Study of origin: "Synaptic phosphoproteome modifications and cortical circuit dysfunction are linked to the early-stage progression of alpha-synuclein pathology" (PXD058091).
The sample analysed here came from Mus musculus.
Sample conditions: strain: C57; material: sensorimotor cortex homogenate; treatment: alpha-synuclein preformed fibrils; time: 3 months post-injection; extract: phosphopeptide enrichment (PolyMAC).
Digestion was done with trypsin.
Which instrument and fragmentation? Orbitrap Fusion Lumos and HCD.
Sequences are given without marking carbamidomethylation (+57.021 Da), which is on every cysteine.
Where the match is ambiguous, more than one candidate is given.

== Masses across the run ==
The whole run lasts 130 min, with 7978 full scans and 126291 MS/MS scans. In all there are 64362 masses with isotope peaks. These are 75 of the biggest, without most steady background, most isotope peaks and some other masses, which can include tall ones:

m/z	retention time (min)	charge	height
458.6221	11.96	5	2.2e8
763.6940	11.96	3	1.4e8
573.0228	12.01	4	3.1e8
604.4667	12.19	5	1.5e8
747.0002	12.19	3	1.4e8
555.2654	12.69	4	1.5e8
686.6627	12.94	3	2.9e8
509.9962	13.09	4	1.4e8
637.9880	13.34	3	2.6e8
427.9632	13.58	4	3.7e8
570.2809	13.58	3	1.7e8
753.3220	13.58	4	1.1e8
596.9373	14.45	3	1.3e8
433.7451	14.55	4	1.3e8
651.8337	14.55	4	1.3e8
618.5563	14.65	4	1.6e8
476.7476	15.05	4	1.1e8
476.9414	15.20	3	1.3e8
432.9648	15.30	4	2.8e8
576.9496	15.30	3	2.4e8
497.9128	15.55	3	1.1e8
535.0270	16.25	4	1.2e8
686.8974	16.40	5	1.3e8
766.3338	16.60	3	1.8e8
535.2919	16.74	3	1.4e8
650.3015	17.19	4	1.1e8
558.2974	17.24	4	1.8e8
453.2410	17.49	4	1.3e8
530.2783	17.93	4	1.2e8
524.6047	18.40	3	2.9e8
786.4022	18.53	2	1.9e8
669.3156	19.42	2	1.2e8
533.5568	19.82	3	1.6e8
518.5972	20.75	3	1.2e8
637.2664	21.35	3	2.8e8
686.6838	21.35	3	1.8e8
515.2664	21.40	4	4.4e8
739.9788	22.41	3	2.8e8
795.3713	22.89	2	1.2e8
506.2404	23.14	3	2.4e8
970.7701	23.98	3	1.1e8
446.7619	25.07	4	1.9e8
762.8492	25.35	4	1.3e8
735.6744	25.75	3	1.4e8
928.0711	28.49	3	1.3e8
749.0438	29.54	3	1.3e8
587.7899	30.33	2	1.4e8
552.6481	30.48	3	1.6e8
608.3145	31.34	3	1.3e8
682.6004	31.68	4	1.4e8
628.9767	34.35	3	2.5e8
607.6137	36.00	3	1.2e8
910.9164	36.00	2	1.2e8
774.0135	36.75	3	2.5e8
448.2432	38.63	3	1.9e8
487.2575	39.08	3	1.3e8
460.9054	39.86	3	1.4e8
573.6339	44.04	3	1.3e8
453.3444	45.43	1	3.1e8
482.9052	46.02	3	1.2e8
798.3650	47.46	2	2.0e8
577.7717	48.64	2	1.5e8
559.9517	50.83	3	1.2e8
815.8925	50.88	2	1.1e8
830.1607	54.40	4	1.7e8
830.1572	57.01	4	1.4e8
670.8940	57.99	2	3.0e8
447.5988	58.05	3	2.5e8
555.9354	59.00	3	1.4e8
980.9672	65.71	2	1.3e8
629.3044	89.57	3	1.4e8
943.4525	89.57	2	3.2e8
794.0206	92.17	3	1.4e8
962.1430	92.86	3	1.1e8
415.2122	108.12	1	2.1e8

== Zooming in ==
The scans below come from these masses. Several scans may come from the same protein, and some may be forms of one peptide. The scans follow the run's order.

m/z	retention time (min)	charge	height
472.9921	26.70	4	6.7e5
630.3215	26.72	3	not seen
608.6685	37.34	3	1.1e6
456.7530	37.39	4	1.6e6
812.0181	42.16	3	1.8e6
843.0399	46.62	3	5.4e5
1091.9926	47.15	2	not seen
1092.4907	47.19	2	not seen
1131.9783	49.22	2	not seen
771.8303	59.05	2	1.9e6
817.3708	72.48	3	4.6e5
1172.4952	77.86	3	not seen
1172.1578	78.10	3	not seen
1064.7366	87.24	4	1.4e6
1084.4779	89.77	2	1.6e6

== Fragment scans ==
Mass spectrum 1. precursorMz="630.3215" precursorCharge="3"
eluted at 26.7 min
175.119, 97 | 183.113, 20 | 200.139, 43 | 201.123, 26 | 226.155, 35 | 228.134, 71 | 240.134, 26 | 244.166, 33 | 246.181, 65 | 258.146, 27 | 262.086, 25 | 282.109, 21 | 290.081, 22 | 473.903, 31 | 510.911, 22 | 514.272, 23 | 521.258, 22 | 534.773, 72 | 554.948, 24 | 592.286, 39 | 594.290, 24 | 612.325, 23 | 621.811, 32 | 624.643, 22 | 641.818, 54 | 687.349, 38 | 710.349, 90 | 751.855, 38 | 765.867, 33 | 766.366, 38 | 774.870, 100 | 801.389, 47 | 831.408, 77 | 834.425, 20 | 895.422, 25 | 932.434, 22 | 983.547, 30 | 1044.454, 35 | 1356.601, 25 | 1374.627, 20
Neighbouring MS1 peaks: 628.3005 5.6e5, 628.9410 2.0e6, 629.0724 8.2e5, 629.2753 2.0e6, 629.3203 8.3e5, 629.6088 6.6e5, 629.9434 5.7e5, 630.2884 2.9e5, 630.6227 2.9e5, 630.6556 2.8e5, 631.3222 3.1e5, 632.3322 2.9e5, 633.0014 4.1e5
Best candidate: GAVIEHVDHSGMRPLDR
Conf.: probable
Alternatives: none
From: Protein TANC1 (Tanc1, Q0VGY8)
Ion assignments: 175.119 = y1, 534.773 = y9^2+, 592.286 = y10^2+, 641.818 = y11^2+, 710.349 = y12^2+, 774.870 = y13^2+, 831.408 = y14^2+, 228.134 = b3, 765.867 = y13-H2O^2+, 200.139 = a3, 624.643 = precursor-NH3^3+, 766.366 = y13-H2O^2+ isotope

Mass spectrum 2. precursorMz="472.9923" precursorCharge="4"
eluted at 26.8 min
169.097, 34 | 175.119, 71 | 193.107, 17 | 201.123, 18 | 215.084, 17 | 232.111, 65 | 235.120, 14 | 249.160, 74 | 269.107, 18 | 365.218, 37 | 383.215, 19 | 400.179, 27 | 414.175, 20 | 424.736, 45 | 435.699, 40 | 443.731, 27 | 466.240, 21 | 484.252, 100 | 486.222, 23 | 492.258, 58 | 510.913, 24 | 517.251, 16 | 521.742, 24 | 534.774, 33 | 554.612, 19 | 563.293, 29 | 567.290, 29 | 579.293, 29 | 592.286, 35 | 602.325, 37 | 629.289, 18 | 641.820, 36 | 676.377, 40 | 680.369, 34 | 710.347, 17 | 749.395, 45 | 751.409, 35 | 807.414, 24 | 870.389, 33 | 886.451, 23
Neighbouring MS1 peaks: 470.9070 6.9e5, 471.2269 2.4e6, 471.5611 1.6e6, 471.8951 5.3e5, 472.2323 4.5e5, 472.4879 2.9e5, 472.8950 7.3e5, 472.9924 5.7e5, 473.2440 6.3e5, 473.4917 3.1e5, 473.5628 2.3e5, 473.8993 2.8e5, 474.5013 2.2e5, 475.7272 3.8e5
The same neutral mass as scan 1, in a different charge state and at about the same time. The peaks in common include that scan's y1, y9^2+, y10^2+, y11^2+ and y12^2+.
Best candidate: GAVIEHVDHSGMRPLDR
Conf.: probable
Alternatives: none
From: Protein TANC1 (Tanc1, Q0VGY8)
Ion assignments: 175.119 = y1, 466.240 = y8^2+, 534.774 = y9^2+, 592.286 = y10^2+, 641.820 = y11^2+, 710.347 = y12^2+, 554.612 = y14^3+

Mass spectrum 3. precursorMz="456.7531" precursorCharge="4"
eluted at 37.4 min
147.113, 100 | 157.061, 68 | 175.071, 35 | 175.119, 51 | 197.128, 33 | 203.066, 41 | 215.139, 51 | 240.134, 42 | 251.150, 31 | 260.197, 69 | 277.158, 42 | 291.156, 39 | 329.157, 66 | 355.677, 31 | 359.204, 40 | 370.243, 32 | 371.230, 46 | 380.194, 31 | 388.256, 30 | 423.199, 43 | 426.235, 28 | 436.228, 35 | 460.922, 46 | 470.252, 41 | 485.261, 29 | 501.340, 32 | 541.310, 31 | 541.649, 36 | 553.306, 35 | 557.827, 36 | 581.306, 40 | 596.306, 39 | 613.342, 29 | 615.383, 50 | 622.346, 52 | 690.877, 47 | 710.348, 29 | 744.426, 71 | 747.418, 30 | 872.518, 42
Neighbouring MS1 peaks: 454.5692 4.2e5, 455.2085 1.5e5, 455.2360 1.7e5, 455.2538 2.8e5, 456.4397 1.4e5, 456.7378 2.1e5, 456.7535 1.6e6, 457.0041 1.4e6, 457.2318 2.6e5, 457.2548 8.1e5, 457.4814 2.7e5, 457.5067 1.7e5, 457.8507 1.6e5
Best candidate: SDKLHELEKENLQLK
Conf.: secure
Alternatives: none
From: Girdin (Ccdc88a, Q5SNZ0)
Ion assignments: 147.113 = y1, 260.197 = y2, 388.256 = y3, 501.340 = y4, 615.383 = y5, 744.426 = y6, 872.518 = y7, 557.827 = y9^2+, 622.346 = y10^2+, 690.877 = y11^2+, 460.922 = y11^3+, 747.418 = y12^2+, 541.310 = y13^3+, 203.066 = b2, 581.306 = b5, 291.156 = b5^2+, 710.348 = b6, 355.677 = b6^2+, 370.243 = y3-H2O, 371.230 = y3-NH3, 613.342 = y10-H2O^2+, 426.235 = b4-H2O, 596.306 = b10-H2O^2+, 175.071 = a2, 553.306 = a5, 251.150 = int LH, 380.194 = int LHE, 541.649 = y13^3+ isotope

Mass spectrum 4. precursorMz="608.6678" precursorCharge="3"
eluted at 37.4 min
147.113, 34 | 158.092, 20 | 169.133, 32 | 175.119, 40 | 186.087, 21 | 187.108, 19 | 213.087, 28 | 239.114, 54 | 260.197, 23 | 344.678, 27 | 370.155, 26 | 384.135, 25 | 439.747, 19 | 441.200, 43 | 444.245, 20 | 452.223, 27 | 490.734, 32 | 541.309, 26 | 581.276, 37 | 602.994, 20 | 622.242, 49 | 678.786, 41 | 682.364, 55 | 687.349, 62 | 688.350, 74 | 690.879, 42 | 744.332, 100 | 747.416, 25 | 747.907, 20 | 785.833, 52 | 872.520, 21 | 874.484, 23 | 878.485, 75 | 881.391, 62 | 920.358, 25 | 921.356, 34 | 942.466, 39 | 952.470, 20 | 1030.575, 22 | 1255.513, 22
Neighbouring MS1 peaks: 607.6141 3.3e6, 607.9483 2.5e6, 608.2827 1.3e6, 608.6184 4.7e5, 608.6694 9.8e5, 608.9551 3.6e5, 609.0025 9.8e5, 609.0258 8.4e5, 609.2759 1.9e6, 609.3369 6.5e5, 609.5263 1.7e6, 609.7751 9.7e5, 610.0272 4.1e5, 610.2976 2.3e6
The same neutral mass as scan 3, at another charge and at about the same time. The peaks in common include that scan's y1, y2, y7, y11^2+ and y12^2+.
Best candidate: SDKLHELEKENLQLK
Conf.: probable
Alternatives: none
From: Girdin (Ccdc88a, Q5SNZ0)
Ion assignments: 147.113 = y1, 260.197 = y2, 872.520 = y7, 690.879 = y11^2+, 747.416 = y12^2+, 444.245 = b4, 952.470 = b8, 682.364 = y11-NH3^2+, 602.994 = precursor-NH3^3+
Probably mixed in: THMHDLKDVTCDVHYENYR (4+, m/z 609.02): 175.119 = y1, 239.114 = b2, 370.155 = b3, 452.223 = y3, 622.242 = b5, 744.332 = y5, 881.391 = y6, 1255.513 = y9

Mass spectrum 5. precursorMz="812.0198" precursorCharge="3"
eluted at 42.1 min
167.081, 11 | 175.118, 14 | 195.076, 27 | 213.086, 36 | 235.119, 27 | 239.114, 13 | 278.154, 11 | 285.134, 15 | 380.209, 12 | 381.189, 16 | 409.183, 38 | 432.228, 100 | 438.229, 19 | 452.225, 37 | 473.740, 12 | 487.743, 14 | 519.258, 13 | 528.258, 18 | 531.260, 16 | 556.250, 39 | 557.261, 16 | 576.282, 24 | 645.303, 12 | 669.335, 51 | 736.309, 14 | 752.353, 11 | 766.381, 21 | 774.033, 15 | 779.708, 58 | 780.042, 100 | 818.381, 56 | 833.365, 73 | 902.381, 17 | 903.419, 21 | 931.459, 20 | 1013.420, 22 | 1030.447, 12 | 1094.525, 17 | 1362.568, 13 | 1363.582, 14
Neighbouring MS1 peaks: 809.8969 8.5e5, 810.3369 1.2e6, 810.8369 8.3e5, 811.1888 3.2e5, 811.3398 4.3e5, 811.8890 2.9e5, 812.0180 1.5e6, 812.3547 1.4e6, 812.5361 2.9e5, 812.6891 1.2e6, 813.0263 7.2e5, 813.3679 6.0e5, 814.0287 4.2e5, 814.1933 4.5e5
Best candidate: DGVHFLPHASSSAQS(ph)PCGSPGMK
Conf.: probable
Alternatives: none
From: Girdin (Ccdc88a, Q5SNZ0)
Ion assignments: 278.154 = y2, 432.228 = y4, 519.258 = y5, 576.282 = y6, 736.309 = y7, 833.365 = y8, 1013.420 = y19^2+, 409.183 = b4, 556.250 = b5, 669.335 = b6, 766.381 = b7, 452.225 = b8^2+, 487.743 = b9^2+, 531.260 = b10^2+, 902.381 = y9-H3PO4, 1030.447 = y10-H3PO4, 1362.568 = y14-H3PO4, 752.353 = b15-H3PO4^2+, 381.189 = a4, 528.258 = a5, 235.119 = int PH, 285.134 = int HF, 1363.582 = y14-H3PO4 isotope

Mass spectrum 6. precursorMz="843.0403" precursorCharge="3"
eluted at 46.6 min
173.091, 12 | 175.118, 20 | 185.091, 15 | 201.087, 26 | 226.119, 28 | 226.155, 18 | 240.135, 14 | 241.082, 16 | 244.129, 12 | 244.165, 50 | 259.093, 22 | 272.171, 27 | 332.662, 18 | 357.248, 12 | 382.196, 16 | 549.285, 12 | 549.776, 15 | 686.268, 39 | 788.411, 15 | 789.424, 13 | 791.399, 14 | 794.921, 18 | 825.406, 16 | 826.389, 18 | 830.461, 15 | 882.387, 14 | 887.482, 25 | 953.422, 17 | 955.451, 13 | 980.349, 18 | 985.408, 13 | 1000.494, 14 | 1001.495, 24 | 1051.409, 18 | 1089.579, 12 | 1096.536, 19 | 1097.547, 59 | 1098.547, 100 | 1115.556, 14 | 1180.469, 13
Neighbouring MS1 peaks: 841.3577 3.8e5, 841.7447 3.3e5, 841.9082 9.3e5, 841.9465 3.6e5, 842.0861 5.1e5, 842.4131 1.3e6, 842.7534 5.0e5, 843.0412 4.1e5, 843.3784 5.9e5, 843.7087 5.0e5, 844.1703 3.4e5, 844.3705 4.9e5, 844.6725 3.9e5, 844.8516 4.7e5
Best candidate: RADNCS(ph)PVAEEETTGSAESVLPK
Conf.: probable
Alternatives: none
From: Protein TANC1 (Tanc1, Q0VGY8)
Ion assignments: 244.165 = y2, 357.248 = y3, 830.461 = y8, 887.482 = y9, 1089.579 = y11, 1051.409 = b9, 226.155 = y2-H2O, 686.268 = b6-H3PO4, 882.387 = b8-H3PO4, 953.422 = b9-H3PO4

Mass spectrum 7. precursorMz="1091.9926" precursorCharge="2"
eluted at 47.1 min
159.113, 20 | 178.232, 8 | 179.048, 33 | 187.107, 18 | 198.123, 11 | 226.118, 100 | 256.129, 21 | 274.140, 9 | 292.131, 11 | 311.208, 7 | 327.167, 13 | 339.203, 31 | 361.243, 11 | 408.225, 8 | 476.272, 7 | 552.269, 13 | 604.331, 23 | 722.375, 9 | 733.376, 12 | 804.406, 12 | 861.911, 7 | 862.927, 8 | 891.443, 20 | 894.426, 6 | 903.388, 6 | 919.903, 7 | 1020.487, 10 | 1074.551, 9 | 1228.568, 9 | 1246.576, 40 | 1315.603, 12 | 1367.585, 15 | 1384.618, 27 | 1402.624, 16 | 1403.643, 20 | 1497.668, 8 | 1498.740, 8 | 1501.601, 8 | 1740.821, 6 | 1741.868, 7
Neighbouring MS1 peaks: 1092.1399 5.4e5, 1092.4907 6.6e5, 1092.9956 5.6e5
Best candidate: SVSAPQISS(ph)PEESAEGADTIK
Conf.: probable
Alternatives: SVSAPQIS(ph)SPEESAEGADTIK, outside chance
From: Protein FAM135B (Fam135b, Q9DAI6)
Ion assignments, taking the likeliest candidate: 361.243 = y3, 476.272 = y4, 604.331 = y6, 733.376 = y7, 804.406 = y8, 891.443 = y9, 1020.487 = y10, 1246.576 = y12, 919.903 = y17^2+, 187.107 = b2, 274.140 = b3, 1228.568 = y12-H2O, 1315.603 = y13-H3PO4, 1402.624 = y14-H3PO4, 1740.821 = y17-H3PO4, 256.129 = b3-H2O, 327.167 = b4-H2O, 552.269 = b6-H2O, 159.113 = a2, 198.123 = int PQ-CO, 226.118 = int PQ, 339.203 = int PQI

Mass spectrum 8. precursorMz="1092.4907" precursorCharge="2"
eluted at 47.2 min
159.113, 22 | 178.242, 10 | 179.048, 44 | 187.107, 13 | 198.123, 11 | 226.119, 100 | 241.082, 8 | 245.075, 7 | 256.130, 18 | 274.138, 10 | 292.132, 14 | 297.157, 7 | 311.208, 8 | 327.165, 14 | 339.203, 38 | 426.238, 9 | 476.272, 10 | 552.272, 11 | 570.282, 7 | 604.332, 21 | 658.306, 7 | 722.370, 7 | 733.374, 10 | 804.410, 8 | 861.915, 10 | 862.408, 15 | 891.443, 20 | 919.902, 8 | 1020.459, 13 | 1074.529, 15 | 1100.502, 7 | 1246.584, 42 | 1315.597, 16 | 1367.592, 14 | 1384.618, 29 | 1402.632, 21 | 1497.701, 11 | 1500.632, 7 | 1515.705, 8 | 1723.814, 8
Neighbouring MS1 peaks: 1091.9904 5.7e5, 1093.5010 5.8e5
Best candidate: SVSAPQISS(ph)PEESAEGADTIK isolated at M+1
Conf.: secure
Alternatives: none
From: Protein FAM135B (Fam135b, Q9DAI6)
Ion assignments: 476.272 = y4, 604.332 = y6, 733.374 = y7, 804.410 = y8, 891.443 = y9, 1246.584 = y12, 1500.632 = y14, 919.902 = y17^2+, 187.107 = b2, 274.138 = b3, 570.282 = b6, 1315.597 = y13-H3PO4, 658.306 = y13-H3PO4^2+, 1402.632 = y14-H3PO4, 1515.705 = y15-H3PO4, 256.130 = b3-H2O, 327.165 = b4-H2O, 552.272 = b6-H2O, 159.113 = a2, 198.123 = int PQ-CO, 226.119 = int PQ, 297.157 = int APQ, 339.203 = int PQI, 426.238 = int PQIS

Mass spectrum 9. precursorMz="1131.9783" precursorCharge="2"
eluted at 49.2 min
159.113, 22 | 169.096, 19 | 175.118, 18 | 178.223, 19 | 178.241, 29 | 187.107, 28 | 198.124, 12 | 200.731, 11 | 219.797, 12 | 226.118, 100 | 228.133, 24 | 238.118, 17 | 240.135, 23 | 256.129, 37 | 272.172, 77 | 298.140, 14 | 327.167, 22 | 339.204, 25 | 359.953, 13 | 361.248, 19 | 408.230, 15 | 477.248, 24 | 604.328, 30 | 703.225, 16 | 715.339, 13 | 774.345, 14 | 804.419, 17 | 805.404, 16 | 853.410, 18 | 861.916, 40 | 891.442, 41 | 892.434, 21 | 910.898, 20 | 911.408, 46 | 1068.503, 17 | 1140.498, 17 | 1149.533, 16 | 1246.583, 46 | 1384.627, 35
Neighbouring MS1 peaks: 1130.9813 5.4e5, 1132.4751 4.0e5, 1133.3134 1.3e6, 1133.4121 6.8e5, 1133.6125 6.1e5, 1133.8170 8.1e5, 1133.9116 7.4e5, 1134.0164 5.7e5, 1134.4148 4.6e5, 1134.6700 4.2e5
Best candidate: SVSAPQIS(ph)S(ph)PEESAEGADTIK
Conf.: uncertain
Alternatives: SVS(ph)APQISS(ph)PEESAEGADTIK, outside chance; S(ph)VSAPQISS(ph)PEESAEGADTIK, outside chance; SVS(ph)APQIS(ph)SPEESAEGADTIK, outside chance
From: Protein FAM135B (Fam135b, Q9DAI6)
Ion assignments, taking the likeliest candidate: 361.248 = y3, 604.328 = y6, 804.419 = y8, 891.442 = y9, 1149.533 = y11, 1246.583 = y12, 187.107 = b2, 910.898 = y17-H3PO4^2+, 169.096 = b2-H2O, 256.129 = b3-H2O, 327.167 = b4-H2O, 159.113 = a2, 339.204 = int PQI

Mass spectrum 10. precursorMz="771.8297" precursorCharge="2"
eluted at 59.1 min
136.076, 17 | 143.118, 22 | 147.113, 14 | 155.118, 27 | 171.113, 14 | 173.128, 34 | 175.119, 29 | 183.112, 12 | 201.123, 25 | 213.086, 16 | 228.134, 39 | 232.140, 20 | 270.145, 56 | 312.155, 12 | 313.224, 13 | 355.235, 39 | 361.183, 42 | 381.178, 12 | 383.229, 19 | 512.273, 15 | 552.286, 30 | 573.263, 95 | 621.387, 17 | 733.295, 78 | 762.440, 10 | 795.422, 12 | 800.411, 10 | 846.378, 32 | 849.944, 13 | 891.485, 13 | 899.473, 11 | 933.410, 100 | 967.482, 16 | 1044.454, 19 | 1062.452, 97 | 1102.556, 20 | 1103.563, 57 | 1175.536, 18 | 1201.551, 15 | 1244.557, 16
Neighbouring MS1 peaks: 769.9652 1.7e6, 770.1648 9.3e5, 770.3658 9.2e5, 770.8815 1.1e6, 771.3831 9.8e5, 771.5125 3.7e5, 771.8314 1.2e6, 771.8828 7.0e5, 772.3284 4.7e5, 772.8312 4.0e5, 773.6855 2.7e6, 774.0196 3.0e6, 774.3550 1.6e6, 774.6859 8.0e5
Best candidate: SLS(ph)IESLCPDEGR
Conf.: secure
Alternatives: none
From: StAR-related lipid transfer protein 8 (Stard8, Q8K031)
Ion assignments: 175.119 = y1, 232.140 = y2, 361.183 = y3, 573.263 = y5, 733.295 = y6, 846.378 = y7, 933.410 = y8, 1062.452 = y9, 1175.536 = y10, 201.123 = b2, 1244.557 = y11-H3PO4, 183.112 = b2-H2O, 270.145 = b3-H3PO4, 383.229 = b4-H3PO4, 512.273 = b5-H3PO4, 173.128 = a2, 213.086 = int PD

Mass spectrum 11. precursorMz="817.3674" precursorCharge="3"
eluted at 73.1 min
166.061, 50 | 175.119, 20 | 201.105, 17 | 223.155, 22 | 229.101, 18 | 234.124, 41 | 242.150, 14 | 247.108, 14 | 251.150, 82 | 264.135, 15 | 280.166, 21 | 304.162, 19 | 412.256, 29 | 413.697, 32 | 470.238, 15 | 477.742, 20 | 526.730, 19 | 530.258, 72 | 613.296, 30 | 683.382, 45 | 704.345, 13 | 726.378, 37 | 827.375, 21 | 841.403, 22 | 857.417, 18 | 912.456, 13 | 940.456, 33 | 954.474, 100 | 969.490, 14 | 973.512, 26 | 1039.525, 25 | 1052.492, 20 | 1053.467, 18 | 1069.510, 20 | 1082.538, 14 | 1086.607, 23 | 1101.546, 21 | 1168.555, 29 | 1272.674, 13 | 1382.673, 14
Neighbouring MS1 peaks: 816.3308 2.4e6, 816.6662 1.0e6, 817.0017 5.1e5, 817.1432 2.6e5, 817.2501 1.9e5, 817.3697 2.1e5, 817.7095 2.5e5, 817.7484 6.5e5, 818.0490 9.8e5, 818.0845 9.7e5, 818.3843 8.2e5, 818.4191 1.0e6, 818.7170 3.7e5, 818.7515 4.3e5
Best candidate: (pyro)-QYGTISHGIVEVDPM(ox)LT(ph)PEER
Conf.: probable
Alternatives: none
From: Amyloid beta precursor like protein 2 (Aplp2, Q06335)
Ion assignments: 175.119 = y1, 304.162 = y2, 530.258 = y4, 827.375 = b8, 940.456 = b9, 1039.525 = b10, 1168.555 = b11, 1382.673 = b13, 613.296 = y5-H3PO4, 726.378 = y6-H3PO4, 247.108 = a2, 912.456 = a9

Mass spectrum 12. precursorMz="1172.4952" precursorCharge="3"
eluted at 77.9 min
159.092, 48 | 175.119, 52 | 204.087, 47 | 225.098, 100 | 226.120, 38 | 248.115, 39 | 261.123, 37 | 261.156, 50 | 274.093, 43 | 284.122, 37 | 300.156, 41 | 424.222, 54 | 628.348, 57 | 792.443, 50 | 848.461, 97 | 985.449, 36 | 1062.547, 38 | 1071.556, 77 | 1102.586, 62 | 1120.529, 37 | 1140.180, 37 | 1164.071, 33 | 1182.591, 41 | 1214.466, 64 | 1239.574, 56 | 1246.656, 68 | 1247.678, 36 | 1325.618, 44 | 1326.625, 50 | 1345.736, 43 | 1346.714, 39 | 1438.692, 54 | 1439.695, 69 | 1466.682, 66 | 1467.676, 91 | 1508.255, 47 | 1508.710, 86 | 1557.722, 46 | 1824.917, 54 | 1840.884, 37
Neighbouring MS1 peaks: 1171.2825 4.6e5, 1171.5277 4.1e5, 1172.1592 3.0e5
Best candidate: HSAES(ph)STSEDNSPEHPYLPLVTDEDSWYNK isolated at M+1
Conf.: outside chance
Alternatives: HSAESS(ph)TSEDNSPEHPYLPLVTDEDSWYNK isolated at M+1, outside chance; HSAESSTSEDNS(ph)PEHPYLPLVTDEDSWYNK isolated at M+1, outside chance; HSAESSTS(ph)EDNSPEHPYLPLVTDEDSWYNK isolated at M+1, outside chance
From: RUN domain-containing protein 3A (Rundc3a, O08576), if the peptide is right
Ion assignments, taking the likeliest candidate: 261.156 = y2, 424.222 = y3, 1466.682 = y12, 225.098 = b2, 204.087 = b4-H2O^2+, 1214.466 = b12-H3PO4, 159.092 = Imm-W, 1467.676 = y12 isotope

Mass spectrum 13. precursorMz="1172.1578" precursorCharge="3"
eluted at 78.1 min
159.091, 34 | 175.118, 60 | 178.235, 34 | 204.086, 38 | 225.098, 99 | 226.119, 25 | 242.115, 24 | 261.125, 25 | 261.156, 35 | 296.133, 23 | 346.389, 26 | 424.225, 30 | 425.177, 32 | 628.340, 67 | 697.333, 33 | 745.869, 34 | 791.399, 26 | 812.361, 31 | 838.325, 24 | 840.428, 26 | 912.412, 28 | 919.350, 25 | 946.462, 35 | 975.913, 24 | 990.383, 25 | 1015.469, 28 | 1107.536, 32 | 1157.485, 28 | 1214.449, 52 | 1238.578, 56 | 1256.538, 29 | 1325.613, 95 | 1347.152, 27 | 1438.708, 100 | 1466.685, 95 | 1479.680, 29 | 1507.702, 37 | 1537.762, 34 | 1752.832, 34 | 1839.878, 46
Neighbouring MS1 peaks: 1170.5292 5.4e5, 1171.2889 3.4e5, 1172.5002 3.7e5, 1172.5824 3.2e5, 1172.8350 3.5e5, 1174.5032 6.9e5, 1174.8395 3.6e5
Best candidate: HSAESSTSEDNS(ph)PEHPYLPLVTDEDSWYNK
Conf.: outside chance
Alternatives: HSAESS(ph)TSEDNSPEHPYLPLVTDEDSWYNK, outside chance; HSAES(ph)STSEDNSPEHPYLPLVTDEDSWYNK, outside chance; HSAESSTS(ph)EDNSPEHPYLPLVTDEDSWYNK, outside chance
From: RUN domain-containing protein 3A (Rundc3a, O08576), if the peptide is right
Ion assignments, taking the likeliest candidate: 261.156 = y2, 424.225 = y3, 697.333 = y5, 812.361 = y6, 1157.485 = y9, 1256.538 = y10, 1466.685 = y12, 1839.878 = y15, 225.098 = b2, 296.133 = b3, 425.177 = b4, 204.086 = b4-H2O^2+, 1214.449 = b12-H3PO4, 919.350 = b17-H3PO4^2+, 975.913 = b18-H3PO4^2+, 261.125 = int PY, 159.091 = Imm-W

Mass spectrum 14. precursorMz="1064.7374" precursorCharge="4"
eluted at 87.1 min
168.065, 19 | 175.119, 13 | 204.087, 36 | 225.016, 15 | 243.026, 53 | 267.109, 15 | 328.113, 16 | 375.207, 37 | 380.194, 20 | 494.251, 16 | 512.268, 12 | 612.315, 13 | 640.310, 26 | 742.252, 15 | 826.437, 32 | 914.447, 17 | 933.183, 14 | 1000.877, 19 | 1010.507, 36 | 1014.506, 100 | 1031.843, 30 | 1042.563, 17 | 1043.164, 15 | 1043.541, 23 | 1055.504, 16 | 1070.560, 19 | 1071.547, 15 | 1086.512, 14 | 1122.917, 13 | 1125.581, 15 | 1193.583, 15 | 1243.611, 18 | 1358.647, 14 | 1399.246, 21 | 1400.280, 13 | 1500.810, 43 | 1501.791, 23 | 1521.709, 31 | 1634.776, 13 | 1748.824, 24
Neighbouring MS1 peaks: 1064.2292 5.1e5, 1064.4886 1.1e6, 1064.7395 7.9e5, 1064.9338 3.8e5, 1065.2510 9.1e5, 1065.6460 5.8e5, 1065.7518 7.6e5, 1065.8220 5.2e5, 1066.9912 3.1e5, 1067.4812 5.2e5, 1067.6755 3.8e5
Best candidate: VSS(ph)EESEEIPPFHPLHPFPSLSENEDTQPELYHPMK isolated at M+2
Conf.: outside chance
Alternatives: VS(ph)SEESEEIPPFHPLHPFPSLSENEDTQPELYHPMK isolated at M+2, outside chance; VSSEES(ph)EEIPPFHPLHPFPSLSENEDTQPELYHPMK isolated at M+2, outside chance; VSSEESEEIPPFHPLHPFPS(ph)LSENEDTQPELYHPMK isolated at M+2, outside chance
From: Amyloid beta precursor like protein 2 (Aplp2, Q06335), if the peptide is right
Ion assignments, taking the likeliest candidate: 375.207 = y3, 512.268 = y4, 1014.506 = y8, 1243.611 = y10, 1358.647 = y11

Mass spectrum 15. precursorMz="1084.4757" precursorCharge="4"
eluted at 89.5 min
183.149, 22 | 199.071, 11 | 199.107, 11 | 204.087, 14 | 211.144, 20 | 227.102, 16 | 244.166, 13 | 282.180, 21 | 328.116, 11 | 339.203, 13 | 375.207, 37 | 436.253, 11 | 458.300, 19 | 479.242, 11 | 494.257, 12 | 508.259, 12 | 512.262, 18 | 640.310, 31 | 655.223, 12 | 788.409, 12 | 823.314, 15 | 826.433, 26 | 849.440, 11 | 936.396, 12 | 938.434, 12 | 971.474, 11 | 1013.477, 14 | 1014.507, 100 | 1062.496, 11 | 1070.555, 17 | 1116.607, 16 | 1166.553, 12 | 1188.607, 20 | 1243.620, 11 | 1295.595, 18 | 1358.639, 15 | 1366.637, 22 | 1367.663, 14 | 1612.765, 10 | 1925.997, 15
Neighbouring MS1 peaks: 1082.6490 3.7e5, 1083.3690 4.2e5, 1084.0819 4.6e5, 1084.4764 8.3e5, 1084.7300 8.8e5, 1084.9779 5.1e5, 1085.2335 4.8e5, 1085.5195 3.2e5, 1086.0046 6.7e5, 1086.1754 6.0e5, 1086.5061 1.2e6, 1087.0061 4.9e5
Best candidate: VS(ph)SEESEEIPPFHPLHPFPSLS(ph)ENEDTQPELYHPMK isolated at M+1
Conf.: outside chance
Alternatives: VS(ph)SEESEEIPPFHPLHPFPS(ph)LSENEDTQPELYHPMK isolated at M+1, outside chance; VSS(ph)EESEEIPPFHPLHPFPSLS(ph)ENEDTQPELYHPMK isolated at M+1, outside chance; VSS(ph)EESEEIPPFHPLHPFPS(ph)LSENEDTQPELYHPMK isolated at M+1, outside chance
From: Amyloid beta precursor like protein 2 (Aplp2, Q06335), if the peptide is right
Ion assignments, taking the likeliest candidate: 375.207 = y3, 512.262 = y4, 788.409 = y6, 1014.507 = y8, 1243.620 = y10, 1358.639 = y11, 494.257 = y4-H2O, 479.242 = int PPFH, 640.310 = int PELYH

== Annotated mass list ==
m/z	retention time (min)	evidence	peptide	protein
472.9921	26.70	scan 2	GAVIEHVDHSGMRPLDR	Tanc1
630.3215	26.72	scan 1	GAVIEHVDHSGMRPLDR	Tanc1
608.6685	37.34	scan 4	SDKLHELEKENLQLK	Ccdc88a
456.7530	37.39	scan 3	SDKLHELEKENLQLK	Ccdc88a
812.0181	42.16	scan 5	DGVHFLPHASSSAQS(ph)PCGSPGMK	Ccdc88a
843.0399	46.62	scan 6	RADNCS(ph)PVAEEETTGSAESVLPK	Tanc1
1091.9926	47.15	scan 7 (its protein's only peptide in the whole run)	SVSAPQISS(ph)PEESAEGADTIK (site uncertain)	Fam135b (rests on one peptide)
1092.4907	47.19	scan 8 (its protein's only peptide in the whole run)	SVSAPQISS(ph)PEESAEGADTIK isolated at M+1	Fam135b (rests on one peptide)
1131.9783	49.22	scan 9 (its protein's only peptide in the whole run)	SVSAPQIS(ph)S(ph)PEESAEGADTIK (site uncertain)	Fam135b (rests on one peptide)
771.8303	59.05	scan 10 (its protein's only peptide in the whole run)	SLS(ph)IESLCPDEGR	Stard8 (rests on one peptide)
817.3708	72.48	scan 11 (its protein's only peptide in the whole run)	(pyro)-QYGTISHGIVEVDPM(ox)LT(ph)PEER	Aplp2 (rests on one peptide)
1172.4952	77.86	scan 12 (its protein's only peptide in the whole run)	HSAES(ph)STSEDNSPEHPYLPLVTDEDSWYNK isolated at M+1 (only a guess)	Rundc3a, if the peptide is right (rests on one peptide)
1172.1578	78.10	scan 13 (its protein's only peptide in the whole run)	HSAESSTSEDNS(ph)PEHPYLPLVTDEDSWYNK (only a guess)	Rundc3a, if the peptide is right (rests on one peptide)
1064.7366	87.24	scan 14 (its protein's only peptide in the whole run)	VSS(ph)EESEEIPPFHPLHPFPSLSENEDTQPELYHPMK isolated at M+2 (only a guess)	Aplp2, if the peptide is right (rests on one peptide)
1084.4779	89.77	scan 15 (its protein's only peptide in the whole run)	VS(ph)SEESEEIPPFHPLHPFPSLS(ph)ENEDTQPELYHPMK isolated at M+1 (only a guess)	Aplp2, if the peptide is right (rests on one peptide)

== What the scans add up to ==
- Scans 1, 2 and 6: 2 peptides of Protein TANC1 (Tanc1, Q0VGY8). These scans cover residues 262-284 and 1231-1247 of its 1856 residues.
- Scans 3, 4 and 5: 2 peptides of Girdin (Ccdc88a, Q5SNZ0). These scans cover residues 219-241 and 374-388 of its 1873 residues.